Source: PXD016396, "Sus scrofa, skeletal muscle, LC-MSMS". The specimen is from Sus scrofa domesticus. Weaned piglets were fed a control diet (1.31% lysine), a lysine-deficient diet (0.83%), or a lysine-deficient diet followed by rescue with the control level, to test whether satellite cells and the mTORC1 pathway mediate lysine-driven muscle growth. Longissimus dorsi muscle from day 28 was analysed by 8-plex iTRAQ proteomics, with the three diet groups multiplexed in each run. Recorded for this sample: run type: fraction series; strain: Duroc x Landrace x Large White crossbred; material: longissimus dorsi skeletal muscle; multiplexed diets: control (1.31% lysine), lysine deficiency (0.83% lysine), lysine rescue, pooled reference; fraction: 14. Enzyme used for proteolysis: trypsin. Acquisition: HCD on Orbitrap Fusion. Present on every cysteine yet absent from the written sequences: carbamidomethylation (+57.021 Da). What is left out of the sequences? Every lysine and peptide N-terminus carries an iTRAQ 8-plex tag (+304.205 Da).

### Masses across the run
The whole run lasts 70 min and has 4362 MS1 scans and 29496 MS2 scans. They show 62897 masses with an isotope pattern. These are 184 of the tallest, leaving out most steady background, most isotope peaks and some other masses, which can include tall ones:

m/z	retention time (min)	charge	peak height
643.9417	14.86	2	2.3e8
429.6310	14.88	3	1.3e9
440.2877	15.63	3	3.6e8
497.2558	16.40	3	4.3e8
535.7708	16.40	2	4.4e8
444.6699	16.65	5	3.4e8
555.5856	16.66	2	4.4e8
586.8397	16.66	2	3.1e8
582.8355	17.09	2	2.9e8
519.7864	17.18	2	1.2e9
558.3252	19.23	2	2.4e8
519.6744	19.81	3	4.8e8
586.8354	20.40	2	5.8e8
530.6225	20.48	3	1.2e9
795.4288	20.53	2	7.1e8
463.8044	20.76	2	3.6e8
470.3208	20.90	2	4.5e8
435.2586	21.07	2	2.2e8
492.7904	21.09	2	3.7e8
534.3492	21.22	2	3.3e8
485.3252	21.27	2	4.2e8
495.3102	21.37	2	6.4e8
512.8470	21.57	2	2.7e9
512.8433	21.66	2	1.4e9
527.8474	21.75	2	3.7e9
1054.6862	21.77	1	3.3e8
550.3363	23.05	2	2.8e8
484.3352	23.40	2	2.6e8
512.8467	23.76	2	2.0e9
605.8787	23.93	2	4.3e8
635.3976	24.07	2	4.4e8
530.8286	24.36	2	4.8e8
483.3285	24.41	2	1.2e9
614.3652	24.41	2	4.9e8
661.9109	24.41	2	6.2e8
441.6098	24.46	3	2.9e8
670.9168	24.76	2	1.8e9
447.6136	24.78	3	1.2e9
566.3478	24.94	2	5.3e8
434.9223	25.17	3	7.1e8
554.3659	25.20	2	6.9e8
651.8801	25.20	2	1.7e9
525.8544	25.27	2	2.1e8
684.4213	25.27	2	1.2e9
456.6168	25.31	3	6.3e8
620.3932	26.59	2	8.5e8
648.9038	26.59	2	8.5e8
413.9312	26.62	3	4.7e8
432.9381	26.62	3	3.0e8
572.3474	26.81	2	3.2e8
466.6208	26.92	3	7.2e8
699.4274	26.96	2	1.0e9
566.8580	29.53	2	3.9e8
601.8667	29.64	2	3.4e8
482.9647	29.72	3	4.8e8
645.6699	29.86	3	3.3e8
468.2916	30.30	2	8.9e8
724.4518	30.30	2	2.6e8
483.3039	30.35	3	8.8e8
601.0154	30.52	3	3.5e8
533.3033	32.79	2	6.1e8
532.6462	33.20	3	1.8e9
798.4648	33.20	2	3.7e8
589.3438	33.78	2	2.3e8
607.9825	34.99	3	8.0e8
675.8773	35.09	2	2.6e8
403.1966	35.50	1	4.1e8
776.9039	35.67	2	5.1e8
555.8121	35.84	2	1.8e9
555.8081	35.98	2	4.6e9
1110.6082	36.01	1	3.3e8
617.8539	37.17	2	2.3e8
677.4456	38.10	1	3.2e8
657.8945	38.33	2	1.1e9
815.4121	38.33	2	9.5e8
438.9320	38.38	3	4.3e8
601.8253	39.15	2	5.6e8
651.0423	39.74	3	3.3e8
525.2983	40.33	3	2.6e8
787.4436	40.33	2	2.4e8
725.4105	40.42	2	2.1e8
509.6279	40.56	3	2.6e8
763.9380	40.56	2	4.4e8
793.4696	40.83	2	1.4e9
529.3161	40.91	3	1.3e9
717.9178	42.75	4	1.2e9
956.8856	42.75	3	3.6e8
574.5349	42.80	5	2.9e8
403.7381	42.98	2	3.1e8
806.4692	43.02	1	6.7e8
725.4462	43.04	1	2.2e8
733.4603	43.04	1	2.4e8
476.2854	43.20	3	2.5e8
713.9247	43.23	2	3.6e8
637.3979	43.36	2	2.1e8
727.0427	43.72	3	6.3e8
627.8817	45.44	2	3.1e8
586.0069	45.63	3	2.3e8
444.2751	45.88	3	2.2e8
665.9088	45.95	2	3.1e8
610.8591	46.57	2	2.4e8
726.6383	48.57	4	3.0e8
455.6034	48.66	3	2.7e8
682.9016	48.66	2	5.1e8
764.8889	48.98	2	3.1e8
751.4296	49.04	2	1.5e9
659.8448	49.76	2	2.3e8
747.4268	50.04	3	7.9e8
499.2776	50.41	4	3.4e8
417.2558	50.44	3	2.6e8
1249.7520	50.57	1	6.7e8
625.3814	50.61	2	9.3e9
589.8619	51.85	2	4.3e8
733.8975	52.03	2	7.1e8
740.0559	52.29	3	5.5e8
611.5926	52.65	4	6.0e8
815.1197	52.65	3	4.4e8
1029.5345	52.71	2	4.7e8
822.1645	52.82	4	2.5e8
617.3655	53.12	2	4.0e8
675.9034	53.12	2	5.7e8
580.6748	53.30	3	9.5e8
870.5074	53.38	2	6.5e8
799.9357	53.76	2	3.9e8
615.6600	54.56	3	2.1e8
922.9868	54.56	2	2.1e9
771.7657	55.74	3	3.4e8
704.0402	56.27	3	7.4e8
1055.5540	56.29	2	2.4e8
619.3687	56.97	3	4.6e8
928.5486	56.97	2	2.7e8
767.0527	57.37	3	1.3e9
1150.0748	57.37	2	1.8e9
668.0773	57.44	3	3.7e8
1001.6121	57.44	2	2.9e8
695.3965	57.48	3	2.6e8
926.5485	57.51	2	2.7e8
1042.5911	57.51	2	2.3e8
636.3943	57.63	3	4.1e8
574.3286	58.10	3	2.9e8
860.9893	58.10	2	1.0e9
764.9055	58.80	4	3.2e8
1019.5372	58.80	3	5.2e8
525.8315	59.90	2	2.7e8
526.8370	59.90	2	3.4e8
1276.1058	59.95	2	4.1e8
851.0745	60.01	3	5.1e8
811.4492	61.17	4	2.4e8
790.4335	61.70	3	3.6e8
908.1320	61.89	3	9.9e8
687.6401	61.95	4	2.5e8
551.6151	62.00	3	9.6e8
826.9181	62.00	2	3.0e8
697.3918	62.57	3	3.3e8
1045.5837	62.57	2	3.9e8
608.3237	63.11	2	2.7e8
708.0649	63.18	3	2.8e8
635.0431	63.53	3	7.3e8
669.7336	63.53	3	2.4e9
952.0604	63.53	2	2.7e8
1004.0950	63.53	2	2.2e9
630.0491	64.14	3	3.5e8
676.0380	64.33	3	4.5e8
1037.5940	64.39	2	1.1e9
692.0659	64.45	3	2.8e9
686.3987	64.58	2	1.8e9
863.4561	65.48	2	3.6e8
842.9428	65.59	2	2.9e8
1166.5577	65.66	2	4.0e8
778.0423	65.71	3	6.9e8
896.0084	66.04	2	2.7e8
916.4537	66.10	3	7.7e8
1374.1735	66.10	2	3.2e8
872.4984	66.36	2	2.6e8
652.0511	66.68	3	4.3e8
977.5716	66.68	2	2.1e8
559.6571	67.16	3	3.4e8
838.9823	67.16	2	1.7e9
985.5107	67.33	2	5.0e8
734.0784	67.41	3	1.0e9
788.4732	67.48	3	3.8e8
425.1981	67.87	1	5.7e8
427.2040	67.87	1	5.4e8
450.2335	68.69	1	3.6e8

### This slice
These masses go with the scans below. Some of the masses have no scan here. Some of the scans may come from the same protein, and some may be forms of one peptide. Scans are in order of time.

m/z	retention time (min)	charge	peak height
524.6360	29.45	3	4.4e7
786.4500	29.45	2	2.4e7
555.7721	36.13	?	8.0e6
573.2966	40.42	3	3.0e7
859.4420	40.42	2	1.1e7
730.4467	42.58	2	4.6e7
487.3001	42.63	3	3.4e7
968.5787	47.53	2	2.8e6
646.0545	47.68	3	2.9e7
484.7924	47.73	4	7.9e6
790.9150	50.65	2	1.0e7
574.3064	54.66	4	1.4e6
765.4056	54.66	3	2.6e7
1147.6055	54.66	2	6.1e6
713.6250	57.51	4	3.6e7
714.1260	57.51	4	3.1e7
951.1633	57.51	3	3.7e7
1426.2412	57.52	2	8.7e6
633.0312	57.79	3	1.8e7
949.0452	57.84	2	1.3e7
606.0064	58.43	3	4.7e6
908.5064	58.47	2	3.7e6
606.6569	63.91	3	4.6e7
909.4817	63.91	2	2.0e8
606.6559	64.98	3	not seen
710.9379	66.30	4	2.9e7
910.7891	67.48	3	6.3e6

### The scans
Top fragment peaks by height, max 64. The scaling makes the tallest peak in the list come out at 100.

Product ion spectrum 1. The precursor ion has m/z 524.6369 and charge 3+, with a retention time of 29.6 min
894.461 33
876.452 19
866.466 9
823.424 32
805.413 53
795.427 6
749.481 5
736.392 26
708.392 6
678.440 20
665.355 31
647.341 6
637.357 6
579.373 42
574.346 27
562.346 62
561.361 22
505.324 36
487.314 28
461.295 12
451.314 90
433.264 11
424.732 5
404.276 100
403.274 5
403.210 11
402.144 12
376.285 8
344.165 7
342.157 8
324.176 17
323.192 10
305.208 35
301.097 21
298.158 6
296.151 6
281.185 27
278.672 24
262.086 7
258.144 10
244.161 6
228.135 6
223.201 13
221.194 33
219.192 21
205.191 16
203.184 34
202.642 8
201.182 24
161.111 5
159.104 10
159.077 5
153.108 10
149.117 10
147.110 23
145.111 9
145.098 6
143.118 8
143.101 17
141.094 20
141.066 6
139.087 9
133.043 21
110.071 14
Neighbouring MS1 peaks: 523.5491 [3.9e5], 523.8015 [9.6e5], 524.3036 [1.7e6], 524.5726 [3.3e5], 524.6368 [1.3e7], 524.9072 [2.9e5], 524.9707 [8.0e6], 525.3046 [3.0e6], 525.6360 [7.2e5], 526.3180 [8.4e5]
Proposed peptides:
1. VTCASAVQK (99%)
Source protein: Titin (A0A480SN35)
Ions assigned: 451.31 y1 +K, 579.37 y2 +Q, 678.44 y3 +V, 749.48 y4 +A, 404.28 b1 +V, 505.32 b2 +T, 665.36 b3 +C, 736.39 b4 +A, 823.42 b5 +S, 894.46 b6 +A, 561.36 y2-H2O, 562.35 y2-NH3, 487.31 b2-H2O, 647.34 b3-H2O, 805.41 b5-H2O, 876.45 b6-H2O, 376.29 a1, 637.36 a3, 708.39 a4, 795.43 a5, 866.47 a6, 141.07 internal AS-H2O, 159.08 internal AS, 228.14 internal VQ, 258.14 internal SAV, 262.09 internal TC, 133.04 imm(C(cam)), 305.21 intact tag

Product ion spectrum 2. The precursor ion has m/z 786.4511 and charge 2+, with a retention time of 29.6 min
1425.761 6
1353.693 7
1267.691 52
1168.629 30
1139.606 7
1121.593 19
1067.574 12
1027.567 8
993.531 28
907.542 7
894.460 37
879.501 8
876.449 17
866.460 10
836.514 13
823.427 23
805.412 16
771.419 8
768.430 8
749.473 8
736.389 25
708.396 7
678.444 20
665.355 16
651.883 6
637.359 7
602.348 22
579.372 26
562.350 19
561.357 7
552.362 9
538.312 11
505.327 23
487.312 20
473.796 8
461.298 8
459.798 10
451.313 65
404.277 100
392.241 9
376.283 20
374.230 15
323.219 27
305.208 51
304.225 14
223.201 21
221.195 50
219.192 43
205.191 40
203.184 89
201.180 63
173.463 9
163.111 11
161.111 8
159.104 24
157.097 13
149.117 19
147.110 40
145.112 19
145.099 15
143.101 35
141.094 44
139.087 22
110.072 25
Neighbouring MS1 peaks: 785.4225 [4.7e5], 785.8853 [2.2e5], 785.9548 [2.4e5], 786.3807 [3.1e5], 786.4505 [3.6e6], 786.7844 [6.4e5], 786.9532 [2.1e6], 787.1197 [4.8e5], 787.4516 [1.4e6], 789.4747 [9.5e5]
Same neutral mass as scan 1, in a different charge state and at about the same time. Shared peaks include scan 1's b3, b4, b5, b6, y1, y2, y3 and y4.
Proposed peptides:
1. VTCASAVQK (99%)
Source protein: Titin (A0A480SN35)
Ions assigned: 451.31 y1 +K, 579.37 y2 +Q, 678.44 y3 +V, 749.47 y4 +A, 836.51 y5 +S, 907.54 y6 +A, 1067.57 y7 +C, 1168.63 y8 +T, 404.28 b1 +V, 505.33 b2 +T, 665.36 b3 +C, 736.39 b4 +A, 823.43 b5 +S, 894.46 b6 +A, 993.53 b7 +V, 1121.59 b8 +Q, 562.35 y2-NH3, 487.31 b2-H2O, 805.41 b5-H2O, 876.45 b6-H2O, 376.28 a1, 637.36 a3, 708.40 a4, 866.46 a6, 305.21 intact tag

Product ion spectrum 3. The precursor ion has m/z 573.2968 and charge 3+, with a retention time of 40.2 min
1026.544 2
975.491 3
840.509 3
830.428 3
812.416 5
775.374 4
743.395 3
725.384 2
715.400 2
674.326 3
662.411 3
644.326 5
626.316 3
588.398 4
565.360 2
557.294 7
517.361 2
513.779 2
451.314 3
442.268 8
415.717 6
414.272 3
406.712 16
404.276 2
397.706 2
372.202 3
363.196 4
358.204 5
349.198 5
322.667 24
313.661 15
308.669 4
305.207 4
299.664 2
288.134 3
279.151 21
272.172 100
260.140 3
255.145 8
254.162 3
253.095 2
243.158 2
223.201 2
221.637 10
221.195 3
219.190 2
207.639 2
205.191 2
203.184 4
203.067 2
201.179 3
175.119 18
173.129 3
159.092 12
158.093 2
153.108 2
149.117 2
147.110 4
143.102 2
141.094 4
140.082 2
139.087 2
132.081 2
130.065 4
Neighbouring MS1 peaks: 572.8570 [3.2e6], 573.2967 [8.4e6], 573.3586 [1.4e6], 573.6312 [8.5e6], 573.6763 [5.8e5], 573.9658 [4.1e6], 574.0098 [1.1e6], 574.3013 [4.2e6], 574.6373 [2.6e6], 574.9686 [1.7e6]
Proposed peptides:
1. HDSVSLTWTDPR (99%)
Source protein: Titin (A0A480SN35)
Ions assigned: 175.12 y1 +R, 272.17 y2 +P, 674.33 y5 +WTD, 775.37 y6 +T, 975.49 y8 +SL, 442.27 b1 +H, 221.64 b1++, 557.29 b2 +D, 279.15 b2++, 644.33 b3 +S, 322.67 b3++, 743.40 b4 +V, 372.20 b4++, 830.43 b5 +S, 415.72 b5++, 158.09 y1-NH3, 254.16 y2-H2O, 255.15 y2-NH3, 626.32 b3-H2O, 313.66 b3-H2O++, 725.38 b4-H2O, 363.20 b4-H2O++, 812.42 b5-H2O, 406.71 b5-H2O++, 1026.54 b7-H2O, 513.78 b7-H2O++, 414.27 a1, 715.40 a4, 203.07 internal DS, 260.14 internal TW-CO, 288.13 internal TW, 159.09 imm(W)

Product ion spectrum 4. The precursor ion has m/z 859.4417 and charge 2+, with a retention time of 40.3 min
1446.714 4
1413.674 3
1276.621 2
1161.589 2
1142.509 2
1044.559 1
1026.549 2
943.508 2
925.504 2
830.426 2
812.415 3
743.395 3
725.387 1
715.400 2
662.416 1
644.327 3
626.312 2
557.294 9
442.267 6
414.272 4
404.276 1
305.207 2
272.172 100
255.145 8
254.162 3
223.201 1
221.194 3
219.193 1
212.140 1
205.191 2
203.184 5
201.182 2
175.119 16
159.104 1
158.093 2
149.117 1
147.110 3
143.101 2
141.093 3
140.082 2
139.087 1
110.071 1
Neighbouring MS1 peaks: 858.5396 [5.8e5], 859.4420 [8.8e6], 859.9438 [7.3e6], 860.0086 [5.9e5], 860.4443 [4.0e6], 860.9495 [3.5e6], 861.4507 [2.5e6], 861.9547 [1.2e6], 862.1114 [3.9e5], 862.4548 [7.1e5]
Same neutral mass as scan 3, in a different charge state and at about the same time. The peaks in common include that scan's b1, b2, b3, b4, b5, y1 and y2.
Proposed peptides:
1. HDSVSLTWTDPR (99%)
Source protein: Titin (A0A480SN35)
Ions assigned: 175.12 y1 +R, 272.17 y2 +P, 1161.59 y10, 1276.62 y11 +D, 442.27 b1 +H, 557.29 b2 +D, 644.33 b3 +S, 743.40 b4 +V, 830.43 b5 +S, 943.51 b6 +L, 1044.56 b7 +T, 1446.71 b10 +WTD, 158.09 y1-NH3, 254.16 y2-H2O, 255.15 y2-NH3, 626.31 b3-H2O, 725.39 b4-H2O, 812.42 b5-H2O, 925.50 b6-H2O, 1026.55 b7-H2O, 414.27 a1, 715.40 a4, 110.07 imm(H)

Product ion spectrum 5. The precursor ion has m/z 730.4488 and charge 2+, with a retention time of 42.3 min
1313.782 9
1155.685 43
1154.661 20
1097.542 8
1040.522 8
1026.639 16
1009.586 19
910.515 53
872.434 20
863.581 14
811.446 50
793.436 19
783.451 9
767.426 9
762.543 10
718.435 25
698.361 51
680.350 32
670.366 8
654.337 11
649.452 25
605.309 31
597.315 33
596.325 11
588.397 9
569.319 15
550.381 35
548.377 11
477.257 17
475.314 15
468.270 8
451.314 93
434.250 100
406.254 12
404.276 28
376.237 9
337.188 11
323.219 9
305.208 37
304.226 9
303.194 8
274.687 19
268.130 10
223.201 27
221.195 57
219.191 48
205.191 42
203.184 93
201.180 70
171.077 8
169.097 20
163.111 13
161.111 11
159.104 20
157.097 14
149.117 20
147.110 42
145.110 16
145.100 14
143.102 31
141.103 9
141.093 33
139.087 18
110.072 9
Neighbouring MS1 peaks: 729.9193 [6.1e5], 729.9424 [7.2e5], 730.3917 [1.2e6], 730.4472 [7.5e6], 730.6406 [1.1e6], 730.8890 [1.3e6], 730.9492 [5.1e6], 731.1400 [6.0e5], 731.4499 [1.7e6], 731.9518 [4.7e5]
Proposed peptides:
1. EYTIVVK (60%)
2. EYTLVVK (40%)
Source protein: Titin (A0A480SN35)
Ions assigned, assuming the first: 451.31 y1 +K, 550.38 y2 +V, 649.45 y3 +V, 762.54 y4 +I, 863.58 y5 +T, 1026.64 y6 +Y, 434.25 b1 +E, 597.32 b2 +Y, 698.36 b3 +T, 811.45 b4 +I, 910.52 b5 +V, 1009.59 b6 +V, 680.35 b3-H2O, 793.44 b4-H2O, 406.25 a1, 569.32 a2, 670.37 a3, 783.45 a4

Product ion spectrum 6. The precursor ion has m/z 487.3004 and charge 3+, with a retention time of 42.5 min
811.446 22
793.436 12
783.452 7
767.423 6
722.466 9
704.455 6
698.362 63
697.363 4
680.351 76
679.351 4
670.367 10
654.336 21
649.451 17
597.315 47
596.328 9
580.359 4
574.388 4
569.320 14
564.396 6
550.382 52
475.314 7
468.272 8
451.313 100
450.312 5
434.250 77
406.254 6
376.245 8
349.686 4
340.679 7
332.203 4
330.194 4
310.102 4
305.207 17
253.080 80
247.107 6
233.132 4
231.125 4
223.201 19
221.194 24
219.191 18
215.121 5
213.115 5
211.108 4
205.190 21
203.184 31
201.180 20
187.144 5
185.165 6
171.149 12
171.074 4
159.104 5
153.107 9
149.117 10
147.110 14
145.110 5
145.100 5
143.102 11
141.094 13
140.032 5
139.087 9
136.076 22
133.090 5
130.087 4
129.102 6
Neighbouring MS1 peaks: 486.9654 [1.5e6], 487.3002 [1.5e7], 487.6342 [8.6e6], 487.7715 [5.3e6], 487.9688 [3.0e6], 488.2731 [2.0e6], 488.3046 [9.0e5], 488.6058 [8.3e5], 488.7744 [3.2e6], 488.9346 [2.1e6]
Proposed peptides:
1. EYTIVVK (60%)
2. EYTLVVK (40%)
Source protein: Titin (A0A480SN35)
Ions assigned, assuming the first: 451.31 y1 +K, 550.38 y2 +V, 649.45 y3 +V, 434.25 b1 +E, 597.32 b2 +Y, 698.36 b3 +T, 811.45 b4 +I, 680.35 b3-H2O, 793.44 b4-H2O, 406.25 a1, 569.32 a2, 670.37 a3, 783.45 a4, 136.08 imm(Y)

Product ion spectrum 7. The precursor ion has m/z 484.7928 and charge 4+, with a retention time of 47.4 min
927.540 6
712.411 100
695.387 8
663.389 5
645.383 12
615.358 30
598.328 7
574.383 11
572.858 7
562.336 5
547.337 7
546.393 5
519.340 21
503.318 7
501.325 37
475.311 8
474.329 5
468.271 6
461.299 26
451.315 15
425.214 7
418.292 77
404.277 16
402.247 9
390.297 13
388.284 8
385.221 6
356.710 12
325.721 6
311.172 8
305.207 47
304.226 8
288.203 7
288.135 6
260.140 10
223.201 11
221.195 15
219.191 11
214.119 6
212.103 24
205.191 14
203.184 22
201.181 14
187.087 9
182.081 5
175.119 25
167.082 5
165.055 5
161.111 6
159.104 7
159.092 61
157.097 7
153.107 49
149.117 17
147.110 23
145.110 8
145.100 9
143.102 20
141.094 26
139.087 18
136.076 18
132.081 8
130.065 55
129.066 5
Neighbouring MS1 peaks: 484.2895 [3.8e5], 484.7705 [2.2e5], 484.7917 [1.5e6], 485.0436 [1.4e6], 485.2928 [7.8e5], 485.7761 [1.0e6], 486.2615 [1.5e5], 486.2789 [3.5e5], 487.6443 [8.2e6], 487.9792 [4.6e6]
Proposed peptides:
1. ITWSKPNVNLR (99%)
Source protein: Titin (A0A480SN35)
Ions assigned: 175.12 y1 +R, 288.20 y2 +L, 402.25 y3 +N, 615.36 y5 +NV, 712.41 y6 +P, 356.71 y6++, 572.86 y7++ +K, 519.34 b2 +IT, 385.22 y3-NH3, 598.33 y5-NH3, 695.39 y6-NH3, 311.17 internal PNV, 425.21 internal PNVN, 159.09 imm(W)

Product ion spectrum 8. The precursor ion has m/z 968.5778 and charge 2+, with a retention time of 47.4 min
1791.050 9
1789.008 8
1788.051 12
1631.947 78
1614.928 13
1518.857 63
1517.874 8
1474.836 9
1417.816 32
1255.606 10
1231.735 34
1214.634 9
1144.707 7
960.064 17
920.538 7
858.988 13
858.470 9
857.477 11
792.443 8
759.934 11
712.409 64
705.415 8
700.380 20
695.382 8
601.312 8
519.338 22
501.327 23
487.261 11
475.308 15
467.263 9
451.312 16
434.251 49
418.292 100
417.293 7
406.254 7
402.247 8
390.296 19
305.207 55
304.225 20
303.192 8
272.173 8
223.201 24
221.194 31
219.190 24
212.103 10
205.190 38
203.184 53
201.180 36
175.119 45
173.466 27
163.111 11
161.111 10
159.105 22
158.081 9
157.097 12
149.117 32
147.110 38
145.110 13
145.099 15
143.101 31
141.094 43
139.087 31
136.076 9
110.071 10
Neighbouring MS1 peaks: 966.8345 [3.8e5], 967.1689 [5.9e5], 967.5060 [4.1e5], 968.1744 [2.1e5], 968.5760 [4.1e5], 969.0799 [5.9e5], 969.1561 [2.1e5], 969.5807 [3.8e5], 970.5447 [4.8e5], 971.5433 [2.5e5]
The same neutral mass as scan 7, in a different charge state and at about the same time. Recurring here: that scan's b2, y1, y3 and y6.
Proposed peptides:
1. ITWSKPNVNLR (99%)
Source protein: Titin (A0A480SN35)
Ions assigned: 175.12 y1 +R, 402.25 y3 +NL, 712.41 y6 +PNV, 1144.71 y7 +K, 1231.74 y8 +S, 1417.82 y9 +W, 1518.86 y10 +T, 759.93 y10++, 418.29 b1 +I, 519.34 b2 +T, 705.42 b3 +W, 792.44 b4 +S, 695.38 y6-NH3, 501.33 b2-H2O, 1517.87 b8-NH3, 1631.95 b9-NH3, 390.30 a1, 960.06 parent-NH3++

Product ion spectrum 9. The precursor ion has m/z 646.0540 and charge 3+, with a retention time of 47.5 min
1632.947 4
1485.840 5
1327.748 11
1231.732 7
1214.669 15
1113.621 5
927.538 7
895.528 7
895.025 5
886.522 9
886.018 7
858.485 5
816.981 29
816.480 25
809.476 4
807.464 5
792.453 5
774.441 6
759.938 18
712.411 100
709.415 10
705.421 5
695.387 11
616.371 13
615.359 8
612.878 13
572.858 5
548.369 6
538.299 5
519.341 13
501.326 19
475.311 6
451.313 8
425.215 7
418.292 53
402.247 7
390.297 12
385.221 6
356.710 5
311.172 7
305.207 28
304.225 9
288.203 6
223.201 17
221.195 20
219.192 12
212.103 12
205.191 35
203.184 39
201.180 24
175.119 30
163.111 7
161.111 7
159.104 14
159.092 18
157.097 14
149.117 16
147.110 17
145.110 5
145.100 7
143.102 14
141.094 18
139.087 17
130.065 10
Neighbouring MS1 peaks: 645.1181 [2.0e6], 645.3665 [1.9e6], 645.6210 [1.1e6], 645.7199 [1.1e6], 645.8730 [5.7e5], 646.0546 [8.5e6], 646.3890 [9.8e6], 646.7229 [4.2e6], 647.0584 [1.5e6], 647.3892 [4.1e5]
The same neutral mass as scan 8, at another charge and at about the same time. The peaks in common include that scan's b2, b3, b4, y1, y3, y6, y8 and y10++.
Proposed peptides:
1. ITWSKPNVNLR (99%)
Source protein: Titin (A0A480SN35)
Ions assigned: 175.12 y1 +R, 288.20 y2 +L, 402.25 y3 +N, 615.36 y5 +NV, 712.41 y6 +P, 356.71 y6++, 572.86 y7++ +K, 1231.73 y8 +S, 616.37 y8++, 709.42 y9++ +W, 759.94 y10++ +T, 418.29 b1 +I, 519.34 b2 +T, 705.42 b3 +W, 792.45 b4 +S, 612.88 b5++ +K, 385.22 y3-NH3, 695.39 y6-NH3, 501.33 b2-H2O, 774.44 b4-H2O, 816.48 b9-NH3++, 390.30 a1, 212.10 internal PN, 311.17 internal PNV, 425.22 internal PNVN, 538.30 internal PNVNL, 807.46 internal TWSK, 159.09 imm(W), 816.98 b9-NH3++ 13C

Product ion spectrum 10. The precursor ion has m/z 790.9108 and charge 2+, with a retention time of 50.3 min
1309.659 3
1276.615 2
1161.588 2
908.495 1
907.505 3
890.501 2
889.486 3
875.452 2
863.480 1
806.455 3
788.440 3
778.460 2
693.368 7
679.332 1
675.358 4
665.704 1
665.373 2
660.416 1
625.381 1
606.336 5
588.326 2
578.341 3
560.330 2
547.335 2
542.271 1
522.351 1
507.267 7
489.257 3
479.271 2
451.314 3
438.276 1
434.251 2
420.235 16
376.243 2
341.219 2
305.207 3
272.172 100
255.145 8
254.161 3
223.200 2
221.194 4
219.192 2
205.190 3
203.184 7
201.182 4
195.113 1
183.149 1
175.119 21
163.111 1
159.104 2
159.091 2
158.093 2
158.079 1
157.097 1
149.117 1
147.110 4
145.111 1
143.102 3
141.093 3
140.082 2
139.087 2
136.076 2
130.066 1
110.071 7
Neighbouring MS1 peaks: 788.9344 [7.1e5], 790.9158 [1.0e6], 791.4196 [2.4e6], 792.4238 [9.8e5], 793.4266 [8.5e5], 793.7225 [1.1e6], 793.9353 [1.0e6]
Compared with scan 3, this peptide measures about 137.06 Da lighter. Shared peaks include scan 3's y1 and y2. Shifted by that mass: that scan's b2 to 420.24 (b1 here), b3 to 507.27 (b2 here), b4 to 606.34 (b3 here), b5 to 693.37 (b4 here).
Proposed peptides:
1. DSVSLTWTDPR (99%)
Source protein: Titin (A0A480SN35)
Ions assigned: 175.12 y1 +R, 272.17 y2 +P, 1161.59 y10, 420.24 b1 +D, 507.27 b2 +S, 606.34 b3 +V, 693.37 b4 +S, 806.46 b5 +L, 907.51 b6 +T, 1309.66 b9 +WTD, 158.09 y1-NH3, 254.16 y2-H2O, 255.15 y2-NH3, 489.26 b2-H2O, 588.33 b3-H2O, 675.36 b4-H2O, 788.44 b5-H2O, 889.49 b6-H2O, 479.27 a2, 578.34 a3, 665.37 a4, 778.46 a5, 159.09 imm(W)

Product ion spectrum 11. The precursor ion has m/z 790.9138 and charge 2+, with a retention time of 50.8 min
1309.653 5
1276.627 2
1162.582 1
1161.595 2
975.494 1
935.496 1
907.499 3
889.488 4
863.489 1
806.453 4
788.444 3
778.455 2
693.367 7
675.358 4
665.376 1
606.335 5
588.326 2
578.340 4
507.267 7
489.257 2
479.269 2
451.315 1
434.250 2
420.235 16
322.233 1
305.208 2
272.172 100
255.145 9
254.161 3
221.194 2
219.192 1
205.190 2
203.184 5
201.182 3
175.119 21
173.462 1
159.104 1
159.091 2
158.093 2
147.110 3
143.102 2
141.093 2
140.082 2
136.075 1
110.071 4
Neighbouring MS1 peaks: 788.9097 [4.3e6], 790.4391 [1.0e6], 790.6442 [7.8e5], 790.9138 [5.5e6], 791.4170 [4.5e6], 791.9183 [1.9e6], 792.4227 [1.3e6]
The same precursor as scan 10 and at about the same time. The peaks in common include scan 10's b3, b4, b5, b6, b9, y1, y2 and y10.
Proposed peptides:
1. DSVSLTWTDPR (99%)
Source protein: Titin (A0A480SN35)
Ions assigned: 175.12 y1 +R, 272.17 y2 +P, 975.49 y8, 1161.60 y10 +SV, 420.24 b1 +D, 507.27 b2 +S, 606.34 b3 +V, 693.37 b4 +S, 806.45 b5 +L, 907.50 b6 +T, 1309.65 b9 +WTD, 158.09 y1-NH3, 254.16 y2-H2O, 255.15 y2-NH3, 489.26 b2-H2O, 588.33 b3-H2O, 675.36 b4-H2O, 788.44 b5-H2O, 889.49 b6-H2O, 479.27 a2, 578.34 a3, 665.38 a4, 778.46 a5, 159.09 imm(W)

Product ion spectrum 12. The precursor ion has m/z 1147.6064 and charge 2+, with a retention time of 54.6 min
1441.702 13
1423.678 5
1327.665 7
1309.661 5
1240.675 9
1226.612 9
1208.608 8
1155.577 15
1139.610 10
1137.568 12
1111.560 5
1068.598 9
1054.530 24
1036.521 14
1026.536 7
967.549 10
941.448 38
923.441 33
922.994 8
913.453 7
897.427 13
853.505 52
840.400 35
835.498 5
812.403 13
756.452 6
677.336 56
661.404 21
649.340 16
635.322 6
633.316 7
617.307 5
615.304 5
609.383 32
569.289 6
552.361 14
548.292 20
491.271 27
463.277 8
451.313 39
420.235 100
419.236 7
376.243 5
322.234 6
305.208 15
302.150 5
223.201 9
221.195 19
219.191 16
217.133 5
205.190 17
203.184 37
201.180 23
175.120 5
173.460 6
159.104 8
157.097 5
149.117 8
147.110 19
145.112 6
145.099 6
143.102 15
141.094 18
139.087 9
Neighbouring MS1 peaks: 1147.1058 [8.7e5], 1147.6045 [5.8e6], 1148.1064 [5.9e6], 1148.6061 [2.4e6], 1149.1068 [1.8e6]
Proposed peptides:
1. DAGEYTITATNPFGTK (99%)
Source protein: Titin (A0A480SN35)
Ions assigned: 451.31 y1 +K, 552.36 y2 +T, 609.38 y3 +G, 756.45 y4 +F, 853.51 y5 +P, 967.55 y6 +N, 1068.60 y7 +T, 1240.68 y9 +TA, 420.24 b1 +D, 491.27 b2 +A, 548.29 b3 +G, 677.34 b4 +E, 840.40 b5 +Y, 941.45 b6 +T, 1054.53 b7 +I, 1155.58 b8 +T, 1226.61 b9 +A, 1327.67 b10 +T, 1441.70 b11 +N, 835.50 y5-H2O, 923.44 b6-H2O, 1036.52 b7-H2O, 1137.57 b8-H2O, 1208.61 b9-H2O, 1309.66 b10-H2O, 1423.68 b11-H2O, 463.28 a2, 649.34 a4, 812.40 a5, 913.45 a6, 1026.54 a7, 302.15 internal PFG, 305.21 intact tag

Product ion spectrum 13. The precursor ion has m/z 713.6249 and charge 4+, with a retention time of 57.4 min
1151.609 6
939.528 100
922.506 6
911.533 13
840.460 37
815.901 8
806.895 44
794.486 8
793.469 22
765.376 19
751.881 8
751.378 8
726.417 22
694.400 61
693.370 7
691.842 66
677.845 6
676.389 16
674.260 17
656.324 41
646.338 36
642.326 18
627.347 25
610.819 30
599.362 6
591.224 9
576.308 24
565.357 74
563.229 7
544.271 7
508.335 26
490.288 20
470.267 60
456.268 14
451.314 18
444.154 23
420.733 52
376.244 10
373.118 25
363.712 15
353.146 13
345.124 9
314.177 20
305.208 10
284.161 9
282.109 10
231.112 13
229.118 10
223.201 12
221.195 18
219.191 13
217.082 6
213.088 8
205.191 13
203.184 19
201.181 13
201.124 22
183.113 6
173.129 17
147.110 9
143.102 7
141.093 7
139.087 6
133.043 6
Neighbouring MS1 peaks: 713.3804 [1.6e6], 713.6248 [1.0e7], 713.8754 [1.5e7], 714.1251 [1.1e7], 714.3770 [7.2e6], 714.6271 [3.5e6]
Proposed peptides:
1. ANHVNVPDCAFTVTDLVEGGK (99%)
Source protein: Titin (A0A480SN35)
Ions assigned: 451.31 y1 +K, 508.34 y2 +G, 565.36 y3 +G, 694.40 y4 +E, 793.47 y5 +V, 376.24 b1 +A, 490.29 b2 +N, 627.35 b3 +H, 314.18 b3++, 726.42 b4 +V, 363.71 b4++, 840.46 b5 +N, 420.73 b5++, 939.53 b6 +V, 470.27 b6++, 1151.61 b8 +PD, 576.31 b8++, 656.32 b9++ +C, 691.84 b10++ +A, 765.38 b11++ +F, 815.90 b12++ +T, 676.39 y4-H2O, 922.51 b6-NH3, 806.90 b12-H2O++, 599.36 a3, 911.53 a6, 173.13 internal TV-CO, 183.11 internal TV-H2O, 201.12 internal TV, 213.09 internal PD, 217.08 internal TD, 229.12 internal DL, 373.12 internal PDC, 444.15 internal PDCA, 591.22 internal PDCAF, 133.04 imm(C(cam))

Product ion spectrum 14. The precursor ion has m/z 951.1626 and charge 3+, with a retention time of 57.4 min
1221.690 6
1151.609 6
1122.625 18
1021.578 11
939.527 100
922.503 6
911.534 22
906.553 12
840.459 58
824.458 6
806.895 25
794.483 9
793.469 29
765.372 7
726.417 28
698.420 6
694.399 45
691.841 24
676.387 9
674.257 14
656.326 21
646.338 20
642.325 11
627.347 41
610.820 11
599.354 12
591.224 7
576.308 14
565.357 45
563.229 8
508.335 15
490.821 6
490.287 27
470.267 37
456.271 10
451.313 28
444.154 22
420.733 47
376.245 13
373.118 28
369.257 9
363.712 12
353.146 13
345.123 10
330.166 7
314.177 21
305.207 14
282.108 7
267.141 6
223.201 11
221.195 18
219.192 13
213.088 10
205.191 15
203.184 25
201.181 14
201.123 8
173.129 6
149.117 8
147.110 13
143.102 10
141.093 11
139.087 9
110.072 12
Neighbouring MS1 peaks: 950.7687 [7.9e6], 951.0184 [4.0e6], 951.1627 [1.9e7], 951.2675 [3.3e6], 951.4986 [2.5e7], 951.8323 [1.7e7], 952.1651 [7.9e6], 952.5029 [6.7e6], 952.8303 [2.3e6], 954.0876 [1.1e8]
The same neutral mass as scan 13, at another charge and at about the same time. Shared peaks include that scan's b9++, b10++, b11++, y1, y2, y3, y4 and y5.
Proposed peptides:
1. ANHVNVPDCAFTVTDLVEGGK (99%)
Source protein: Titin (A0A480SN35)
Ions assigned: 451.31 y1 +K, 508.34 y2 +G, 565.36 y3 +G, 694.40 y4 +E, 793.47 y5 +V, 906.55 y6 +L, 1021.58 y7 +D, 1122.63 y8 +T, 1221.69 y9 +V, 376.25 b1 +A, 490.29 b2 +N, 627.35 b3 +H, 314.18 b3++, 726.42 b4 +V, 363.71 b4++, 840.46 b5 +N, 420.73 b5++, 939.53 b6 +V, 470.27 b6++, 1151.61 b8 +PD, 576.31 b8++, 656.33 b9++ +C, 691.84 b10++ +A, 765.37 b11++ +F, 676.39 y4-H2O, 922.50 b6-NH3, 806.90 b12-H2O++, 599.35 a3, 698.42 a4, 911.53 a6, 173.13 internal TV-CO, 201.12 internal TV, 213.09 internal PD, 330.17 internal TDL, 373.12 internal PDC, 444.15 internal PDCA, 591.22 internal PDCAF, 110.07 imm(H)

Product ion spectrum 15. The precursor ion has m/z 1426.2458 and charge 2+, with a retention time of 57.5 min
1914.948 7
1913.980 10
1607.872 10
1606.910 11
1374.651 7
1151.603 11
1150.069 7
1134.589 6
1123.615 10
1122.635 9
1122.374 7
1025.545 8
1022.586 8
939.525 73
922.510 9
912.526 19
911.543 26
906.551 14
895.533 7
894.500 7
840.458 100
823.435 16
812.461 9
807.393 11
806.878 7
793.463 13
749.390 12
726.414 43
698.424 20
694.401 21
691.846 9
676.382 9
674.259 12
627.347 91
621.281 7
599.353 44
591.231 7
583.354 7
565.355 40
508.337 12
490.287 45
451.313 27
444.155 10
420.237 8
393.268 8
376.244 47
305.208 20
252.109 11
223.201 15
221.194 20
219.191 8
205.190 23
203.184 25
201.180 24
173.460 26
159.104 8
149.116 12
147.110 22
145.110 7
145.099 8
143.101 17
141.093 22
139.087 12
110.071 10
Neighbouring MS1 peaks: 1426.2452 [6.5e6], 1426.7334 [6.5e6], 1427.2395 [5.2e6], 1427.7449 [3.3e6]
Same neutral mass as scan 13, in a different charge state and at about the same time. The peaks in common include that scan's b6, b8, b10++, y1, y2, y3, y4 and y5.
Proposed peptides:
1. ANHVNVPDCAFTVTDLVEGGK (99%)
Source protein: Titin (A0A480SN35)
Ions assigned: 451.31 y1 +K, 508.34 y2 +G, 565.36 y3 +G, 694.40 y4 +E, 793.46 y5 +V, 906.55 y6 +L, 1122.64 y8 +TD, 376.24 b1 +A, 490.29 b2 +N, 627.35 b3 +H, 726.41 b4 +V, 840.46 b5 +N, 939.53 b6 +V, 1151.60 b8 +PD, 691.85 b10++ +CA, 676.38 y4-H2O, 823.44 b5-NH3, 922.51 b6-NH3, 1134.59 b8-NH3, 806.88 b12-H2O++, 807.39 b12-NH3++, 599.35 a3, 698.42 a4, 812.46 a5, 1123.62 a8, 252.11 internal NH, 444.16 internal PDCA, 110.07 imm(H), 305.21 intact tag

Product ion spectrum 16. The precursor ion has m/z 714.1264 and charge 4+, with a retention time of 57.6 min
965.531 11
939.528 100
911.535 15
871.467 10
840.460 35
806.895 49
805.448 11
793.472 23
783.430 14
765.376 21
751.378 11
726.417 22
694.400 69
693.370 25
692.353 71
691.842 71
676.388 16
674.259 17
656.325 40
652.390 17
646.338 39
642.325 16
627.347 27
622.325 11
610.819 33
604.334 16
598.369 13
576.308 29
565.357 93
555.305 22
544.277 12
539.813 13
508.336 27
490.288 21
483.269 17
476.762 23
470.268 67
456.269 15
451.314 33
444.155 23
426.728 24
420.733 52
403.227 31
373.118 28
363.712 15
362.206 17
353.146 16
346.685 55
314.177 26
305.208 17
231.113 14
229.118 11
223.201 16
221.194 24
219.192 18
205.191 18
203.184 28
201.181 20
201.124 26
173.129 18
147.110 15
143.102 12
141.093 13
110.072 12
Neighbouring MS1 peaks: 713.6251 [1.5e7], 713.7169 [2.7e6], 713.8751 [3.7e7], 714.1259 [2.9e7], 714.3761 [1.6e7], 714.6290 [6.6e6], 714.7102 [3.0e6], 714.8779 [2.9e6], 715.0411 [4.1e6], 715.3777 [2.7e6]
Proposed peptides:
1. ANHVNVPDCAFTVTDLVEGGK isolated at M+2 (99%)
Source protein: Titin (A0A480SN35)
Ions assigned: 451.31 y1 +K, 508.34 y2 +G, 565.36 y3 +G, 694.40 y4 +E, 793.47 y5 +V, 490.29 b2 +AN, 627.35 b3 +H, 314.18 b3++, 726.42 b4 +V, 363.71 b4++, 840.46 b5 +N, 420.73 b5++, 939.53 b6 +V, 470.27 b6++, 576.31 b8++ +PD, 656.33 b9++ +C, 691.84 b10++ +A, 765.38 b11++ +F, 676.39 y4-H2O, 806.90 b12-H2O++, 911.54 a6, 173.13 internal TV-CO, 201.12 internal TV, 229.12 internal DL, 373.12 internal PDC, 444.16 internal PDCA, 110.07 imm(H)

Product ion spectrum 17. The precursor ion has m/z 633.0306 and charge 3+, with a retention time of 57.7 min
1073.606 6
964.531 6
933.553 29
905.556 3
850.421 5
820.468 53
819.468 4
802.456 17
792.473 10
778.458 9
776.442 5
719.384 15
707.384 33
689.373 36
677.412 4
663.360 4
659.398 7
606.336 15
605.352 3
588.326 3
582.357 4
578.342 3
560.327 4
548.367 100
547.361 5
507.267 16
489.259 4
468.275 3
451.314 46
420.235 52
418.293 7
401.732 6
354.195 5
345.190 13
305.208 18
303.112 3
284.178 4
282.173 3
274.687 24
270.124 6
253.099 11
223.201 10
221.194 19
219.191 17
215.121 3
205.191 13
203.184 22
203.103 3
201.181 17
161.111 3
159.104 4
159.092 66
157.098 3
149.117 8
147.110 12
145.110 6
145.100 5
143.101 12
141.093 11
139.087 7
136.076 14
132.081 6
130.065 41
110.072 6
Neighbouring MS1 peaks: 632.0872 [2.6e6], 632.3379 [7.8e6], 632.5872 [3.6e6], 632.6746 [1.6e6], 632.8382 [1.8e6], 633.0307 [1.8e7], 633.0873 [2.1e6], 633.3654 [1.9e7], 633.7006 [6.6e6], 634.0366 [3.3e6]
Proposed peptides:
1. N[Deamidated]SVTLIWTEPK (99%)
Source protein: Titin (A0A480SN35)
Ions assigned: 451.31 y1 +K, 548.37 y2 +P, 274.69 y2++, 677.41 y3 +E, 778.46 y4 +T, 964.53 y5 +W, 420.24 b1 +N[Deamidated], 507.27 b2 +S, 606.34 b3 +V, 707.38 b4 +T, 820.47 b5 +L, 933.55 b6 +I, 659.40 y3-H2O, 489.26 b2-H2O, 588.33 b3-H2O, 689.37 b4-H2O, 802.46 b5-H2O, 578.34 a3, 792.47 a5, 905.56 a6, 159.09 imm(W), 305.21 intact tag

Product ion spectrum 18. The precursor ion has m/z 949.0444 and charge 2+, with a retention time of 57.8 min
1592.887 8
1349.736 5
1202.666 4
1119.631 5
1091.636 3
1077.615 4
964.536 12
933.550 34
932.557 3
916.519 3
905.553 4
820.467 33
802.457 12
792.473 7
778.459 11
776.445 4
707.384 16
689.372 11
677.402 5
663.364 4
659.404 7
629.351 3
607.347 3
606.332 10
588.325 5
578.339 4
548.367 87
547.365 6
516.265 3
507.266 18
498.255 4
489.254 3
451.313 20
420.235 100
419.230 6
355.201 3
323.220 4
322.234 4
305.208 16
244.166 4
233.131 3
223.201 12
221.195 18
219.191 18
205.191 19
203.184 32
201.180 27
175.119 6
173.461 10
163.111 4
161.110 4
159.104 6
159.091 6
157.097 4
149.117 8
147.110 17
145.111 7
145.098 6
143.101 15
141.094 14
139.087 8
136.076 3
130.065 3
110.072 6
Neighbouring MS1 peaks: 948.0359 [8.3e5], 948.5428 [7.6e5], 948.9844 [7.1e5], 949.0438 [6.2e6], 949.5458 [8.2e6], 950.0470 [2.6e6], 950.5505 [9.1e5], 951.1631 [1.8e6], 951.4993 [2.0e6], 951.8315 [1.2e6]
Same neutral mass as scan 17, in a different charge state and at about the same time. The peaks in common include that scan's b4, b5, b6, y1, y2, y3, y4 and y5.
Proposed peptides:
1. N[Deamidated]SVTLIWTEPK (99%)
Source protein: Titin (A0A480SN35)
Ions assigned: 451.31 y1 +K, 548.37 y2 +P, 677.40 y3 +E, 778.46 y4 +T, 964.54 y5 +W, 1077.62 y6 +I, 420.24 b1 +N[Deamidated], 507.27 b2 +S, 606.33 b3 +V, 707.38 b4 +T, 820.47 b5 +L, 933.55 b6 +I, 1119.63 b7 +W, 1349.74 b9 +TE, 659.40 y3-H2O, 489.25 b2-H2O, 588.33 b3-H2O, 689.37 b4-H2O, 802.46 b5-H2O, 916.52 b6-NH3, 1202.67 b8-H2O, 578.34 a3, 792.47 a5, 905.55 a6, 1091.64 a7, 159.09 imm(W), 305.21 intact tag

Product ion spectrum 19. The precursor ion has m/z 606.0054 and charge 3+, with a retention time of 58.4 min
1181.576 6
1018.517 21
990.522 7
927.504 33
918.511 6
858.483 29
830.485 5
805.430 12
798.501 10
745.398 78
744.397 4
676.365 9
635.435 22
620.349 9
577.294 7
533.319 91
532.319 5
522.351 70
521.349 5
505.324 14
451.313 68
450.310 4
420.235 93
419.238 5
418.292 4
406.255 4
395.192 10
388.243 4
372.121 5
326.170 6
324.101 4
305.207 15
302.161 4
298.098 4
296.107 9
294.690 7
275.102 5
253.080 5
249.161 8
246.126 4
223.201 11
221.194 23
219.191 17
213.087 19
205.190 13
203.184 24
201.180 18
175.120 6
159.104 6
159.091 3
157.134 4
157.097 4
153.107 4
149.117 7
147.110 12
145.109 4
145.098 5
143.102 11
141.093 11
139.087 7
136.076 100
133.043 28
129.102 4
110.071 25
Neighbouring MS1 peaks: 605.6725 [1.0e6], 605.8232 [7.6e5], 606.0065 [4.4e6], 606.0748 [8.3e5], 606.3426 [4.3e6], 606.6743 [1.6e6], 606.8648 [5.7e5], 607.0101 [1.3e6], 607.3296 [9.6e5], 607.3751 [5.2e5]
Proposed peptides:
1. DIPDLCYLAK (99%)
Source protein: Titin (A0A480SN35)
Ions assigned: 451.31 y1 +K, 522.35 y2 +A, 635.44 y3 +L, 798.50 y4 +Y, 420.24 b1 +D, 533.32 b2 +I, 745.40 b4 +PD, 858.48 b5 +L, 1018.52 b6 +C, 1181.58 b7 +Y, 505.32 a2, 830.49 a5, 990.52 a6, 213.09 internal PD, 296.11 internal CY-CO, 324.10 internal CY, 326.17 internal IPD, 133.04 imm(C(cam)), 136.08 imm(Y)

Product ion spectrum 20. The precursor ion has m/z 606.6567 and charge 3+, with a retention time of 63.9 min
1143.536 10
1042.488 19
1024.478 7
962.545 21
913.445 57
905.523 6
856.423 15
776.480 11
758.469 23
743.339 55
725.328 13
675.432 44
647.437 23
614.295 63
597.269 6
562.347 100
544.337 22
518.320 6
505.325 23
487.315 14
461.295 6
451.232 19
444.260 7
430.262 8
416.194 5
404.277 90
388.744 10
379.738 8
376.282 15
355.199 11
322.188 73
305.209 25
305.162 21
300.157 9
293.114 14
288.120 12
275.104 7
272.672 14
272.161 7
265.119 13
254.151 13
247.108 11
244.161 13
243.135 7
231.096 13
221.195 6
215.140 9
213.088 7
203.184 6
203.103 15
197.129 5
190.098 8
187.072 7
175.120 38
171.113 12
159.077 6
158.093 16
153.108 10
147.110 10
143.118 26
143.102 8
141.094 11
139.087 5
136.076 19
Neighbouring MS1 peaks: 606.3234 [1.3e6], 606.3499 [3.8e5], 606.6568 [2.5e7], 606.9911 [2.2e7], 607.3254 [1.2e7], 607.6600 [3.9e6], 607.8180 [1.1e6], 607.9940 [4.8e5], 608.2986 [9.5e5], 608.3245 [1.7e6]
Proposed peptides:
1. VTGLTEGLEYEFR (99%)
Source protein: Titin (A0A480SN35)
Ions assigned: 175.12 y1 +R, 322.19 y2 +F, 451.23 y3 +E, 614.30 y4 +Y, 743.34 y5 +E, 856.42 y6 +L, 913.45 y7 +G, 1042.49 y8 +E, 1143.54 y9 +T, 505.33 b2 +VT, 562.35 b3 +G, 675.43 b4 +L, 776.48 b5 +T, 905.52 b6 +E, 962.55 b7 +G, 158.09 y1-NH3, 305.16 y2-NH3, 597.27 y4-NH3, 725.33 y5-H2O, 1024.48 y8-H2O, 487.32 b2-H2O, 544.34 b3-H2O, 758.47 b5-H2O, 647.44 a4, 143.12 internal GL-CO, 159.08 internal TG, 171.11 internal GL, 187.07 internal EG, 197.13 internal LT-H2O, 203.10 internal TE-CO, 213.09 internal TE-H2O, 215.14 internal LT, 231.10 internal TE, 243.14 internal LE, 254.15 internal TGL-H2O, 265.12 internal EY-CO, 272.16 internal TGL, 275.10 internal EY-H2O, 288.12 internal TEG, 293.11 internal EY, 300.16 internal EGL, 136.08 imm(Y)

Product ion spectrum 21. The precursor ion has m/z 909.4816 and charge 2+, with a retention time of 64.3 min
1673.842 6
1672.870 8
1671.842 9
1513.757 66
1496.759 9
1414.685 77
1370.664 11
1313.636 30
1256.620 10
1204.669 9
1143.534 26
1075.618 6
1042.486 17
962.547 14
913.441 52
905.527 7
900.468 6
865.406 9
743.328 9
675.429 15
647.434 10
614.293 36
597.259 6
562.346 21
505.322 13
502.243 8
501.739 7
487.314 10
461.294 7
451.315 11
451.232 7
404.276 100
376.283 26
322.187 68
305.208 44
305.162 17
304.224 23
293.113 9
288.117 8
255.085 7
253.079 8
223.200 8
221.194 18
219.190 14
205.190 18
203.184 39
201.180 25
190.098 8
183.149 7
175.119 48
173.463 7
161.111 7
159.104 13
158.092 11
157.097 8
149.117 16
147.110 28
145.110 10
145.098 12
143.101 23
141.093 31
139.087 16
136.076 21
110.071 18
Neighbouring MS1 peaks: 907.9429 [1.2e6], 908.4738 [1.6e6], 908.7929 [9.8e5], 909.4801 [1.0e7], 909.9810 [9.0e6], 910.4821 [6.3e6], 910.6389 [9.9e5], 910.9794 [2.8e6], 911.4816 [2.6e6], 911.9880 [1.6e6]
The same neutral mass as scan 20, in a different charge state and at about the same time. The peaks in common include scan 20's y1, y2, y3, y4, y5, y7, y8 and y9.
Proposed peptides:
1. VTGLTEGLEYEFR (99%)
Source protein: Titin (A0A480SN35)
Ions assigned: 175.12 y1 +R, 322.19 y2 +F, 451.23 y3 +E, 614.29 y4 +Y, 743.33 y5 +E, 913.44 y7 +GL, 1042.49 y8 +E, 1143.53 y9 +T, 1256.62 y10 +L, 1313.64 y11 +G, 1414.69 y12 +T, 404.28 b1 +V, 505.32 b2 +T, 562.35 b3 +G, 675.43 b4 +L, 905.53 b6 +TE, 962.55 b7 +G, 1075.62 b8 +L, 1204.67 b9 +E, 1496.76 b11 +YE, 158.09 y1-NH3, 305.16 y2-NH3, 597.26 y4-NH3, 487.31 b2-H2O, 376.28 a1, 647.43 a4, 900.47 parent-H2O++, 288.12 internal TEG, 293.11 internal EY, 136.08 imm(Y)

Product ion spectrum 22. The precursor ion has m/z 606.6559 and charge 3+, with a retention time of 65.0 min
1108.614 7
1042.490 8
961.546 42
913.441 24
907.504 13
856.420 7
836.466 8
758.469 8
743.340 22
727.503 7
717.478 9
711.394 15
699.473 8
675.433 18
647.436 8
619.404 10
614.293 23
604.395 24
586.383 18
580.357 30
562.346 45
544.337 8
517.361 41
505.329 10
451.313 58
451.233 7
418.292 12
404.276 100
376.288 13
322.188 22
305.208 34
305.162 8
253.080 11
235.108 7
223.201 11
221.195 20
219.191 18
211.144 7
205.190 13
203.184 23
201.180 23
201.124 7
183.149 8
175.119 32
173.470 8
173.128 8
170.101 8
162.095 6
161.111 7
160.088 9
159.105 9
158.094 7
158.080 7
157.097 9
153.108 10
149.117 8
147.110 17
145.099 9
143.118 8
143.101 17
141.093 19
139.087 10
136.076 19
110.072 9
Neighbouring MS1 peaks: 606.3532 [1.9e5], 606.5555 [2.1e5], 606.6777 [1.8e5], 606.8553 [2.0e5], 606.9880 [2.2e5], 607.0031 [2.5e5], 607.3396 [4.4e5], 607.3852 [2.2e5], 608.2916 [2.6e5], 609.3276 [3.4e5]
The same precursor as scan 20. The peaks in common include that scan's y1, y2, y3, y4, y5, y6, y7 and y8.
Proposed peptides:
1. VTGLTEGLEYEFR (99%)
Source protein: Titin (A0A480SN35)
Ions assigned: 175.12 y1 +R, 322.19 y2 +F, 451.23 y3 +E, 614.29 y4 +Y, 743.34 y5 +E, 856.42 y6 +L, 913.44 y7 +G, 1042.49 y8 +E, 404.28 b1 +V, 505.33 b2 +T, 562.35 b3 +G, 675.43 b4 +L, 158.09 y1-NH3, 305.16 y2-NH3, 544.34 b3-H2O, 758.47 b5-H2O, 376.29 a1, 647.44 a4, 136.08 imm(Y)

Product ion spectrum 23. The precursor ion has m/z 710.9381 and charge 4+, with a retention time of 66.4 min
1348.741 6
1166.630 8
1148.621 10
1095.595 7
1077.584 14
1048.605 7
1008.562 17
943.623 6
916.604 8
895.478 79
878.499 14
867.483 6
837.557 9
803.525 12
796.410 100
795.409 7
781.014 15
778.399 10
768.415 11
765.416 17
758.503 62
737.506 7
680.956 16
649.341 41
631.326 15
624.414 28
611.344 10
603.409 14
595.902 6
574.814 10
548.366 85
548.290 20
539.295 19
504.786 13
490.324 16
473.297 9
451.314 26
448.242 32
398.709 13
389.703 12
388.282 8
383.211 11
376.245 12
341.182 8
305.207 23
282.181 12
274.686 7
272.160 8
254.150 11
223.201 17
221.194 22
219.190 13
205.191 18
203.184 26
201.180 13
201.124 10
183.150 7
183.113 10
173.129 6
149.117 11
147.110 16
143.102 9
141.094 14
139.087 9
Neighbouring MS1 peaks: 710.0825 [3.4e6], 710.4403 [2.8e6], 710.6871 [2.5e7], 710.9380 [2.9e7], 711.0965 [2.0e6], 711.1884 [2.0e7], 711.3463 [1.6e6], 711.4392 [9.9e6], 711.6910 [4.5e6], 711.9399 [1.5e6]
Proposed peptides:
1. AGDTFVLSAISILGKPLPK isolated at M+1 (99%)
Source protein: Titin (A0A480SN35)
Ions assigned: 451.31 y1 +K, 548.37 y2 +P, 274.69 y2++, 758.50 y4 +PL, 595.90 y5++ +K, 624.41 y6++ +G, 680.96 y7++ +L, 737.51 y8++ +I, 781.01 y9++ +S, 837.56 y10++ +I, 376.25 b1 +A, 548.29 b3 +GD, 649.34 b4 +T, 796.41 b5 +F, 895.48 b6 +V, 1008.56 b7 +L, 1095.60 b8 +S, 1166.63 b9 +A, 631.33 b4-H2O, 778.40 b5-H2O, 1077.58 b8-H2O, 1148.62 b9-H2O, 1348.74 b11-H2O, 768.42 a5, 867.48 a6, 173.13 internal LS-CO, 183.11 internal LS-H2O, 201.12 internal LS, 254.15 internal LSA-H2O, 272.16 internal LSA, 490.32 internal GK, 603.41 internal LGK

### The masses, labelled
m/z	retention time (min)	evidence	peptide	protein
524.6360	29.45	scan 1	VTCASAVQK	Titin (A0A480SN35)
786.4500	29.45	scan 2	VTCASAVQK	Titin (A0A480SN35)
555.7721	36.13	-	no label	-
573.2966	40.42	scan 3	HDSVSLTWTDPR	Titin (A0A480SN35)
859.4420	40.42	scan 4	HDSVSLTWTDPR	Titin (A0A480SN35)
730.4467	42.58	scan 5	EYTIVVK (I or L uncertain)	Titin (A0A480SN35)
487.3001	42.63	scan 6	EYTIVVK (I or L uncertain)	Titin (A0A480SN35)
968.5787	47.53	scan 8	ITWSKPNVNLR	Titin (A0A480SN35)
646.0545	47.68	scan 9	ITWSKPNVNLR	Titin (A0A480SN35)
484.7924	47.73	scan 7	ITWSKPNVNLR	Titin (A0A480SN35)
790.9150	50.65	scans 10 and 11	DSVSLTWTDPR	Titin (A0A480SN35)
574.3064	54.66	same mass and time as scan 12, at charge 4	DAGEYTITATNPFGTK	Titin (A0A480SN35)
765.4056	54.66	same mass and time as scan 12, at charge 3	DAGEYTITATNPFGTK	Titin (A0A480SN35)
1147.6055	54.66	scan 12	DAGEYTITATNPFGTK	Titin (A0A480SN35)
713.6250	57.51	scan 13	ANHVNVPDCAFTVTDLVEGGK	Titin (A0A480SN35)
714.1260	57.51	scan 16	ANHVNVPDCAFTVTDLVEGGK isolated at M+2	Titin (A0A480SN35)
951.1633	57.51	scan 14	ANHVNVPDCAFTVTDLVEGGK	Titin (A0A480SN35)
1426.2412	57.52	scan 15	ANHVNVPDCAFTVTDLVEGGK	Titin (A0A480SN35)
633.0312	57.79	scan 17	N[Deamidated]SVTLIWTEPK	Titin (A0A480SN35)
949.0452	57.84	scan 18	N[Deamidated]SVTLIWTEPK	Titin (A0A480SN35)
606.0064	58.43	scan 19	DIPDLCYLAK	Titin (A0A480SN35)
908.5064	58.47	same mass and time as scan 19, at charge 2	DIPDLCYLAK	Titin (A0A480SN35)
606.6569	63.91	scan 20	VTGLTEGLEYEFR	Titin (A0A480SN35)
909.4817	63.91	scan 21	VTGLTEGLEYEFR	Titin (A0A480SN35)
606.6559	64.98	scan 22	VTGLTEGLEYEFR	Titin (A0A480SN35)
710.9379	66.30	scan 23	AGDTFVLSAISILGKPLPK isolated at M+1	Titin (A0A480SN35)
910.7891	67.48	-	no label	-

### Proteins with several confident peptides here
- Scans 1, 2, 3, 4, 5, 6, 7, 8, 9, 10, 11, 12, 13, 14, 15, 16, 17, 18, 19, 20, 21, 22 and 23: 11 peptides of Titin (A0A480SN35). These scans cover residues 14500-14510, 14551-14557, 14761-14770, 14899-14907, 14964-14975, 15012-15024, 15063-15073, 15098-15118, 15167-15185 and 15221-15236 of its 28113 residues.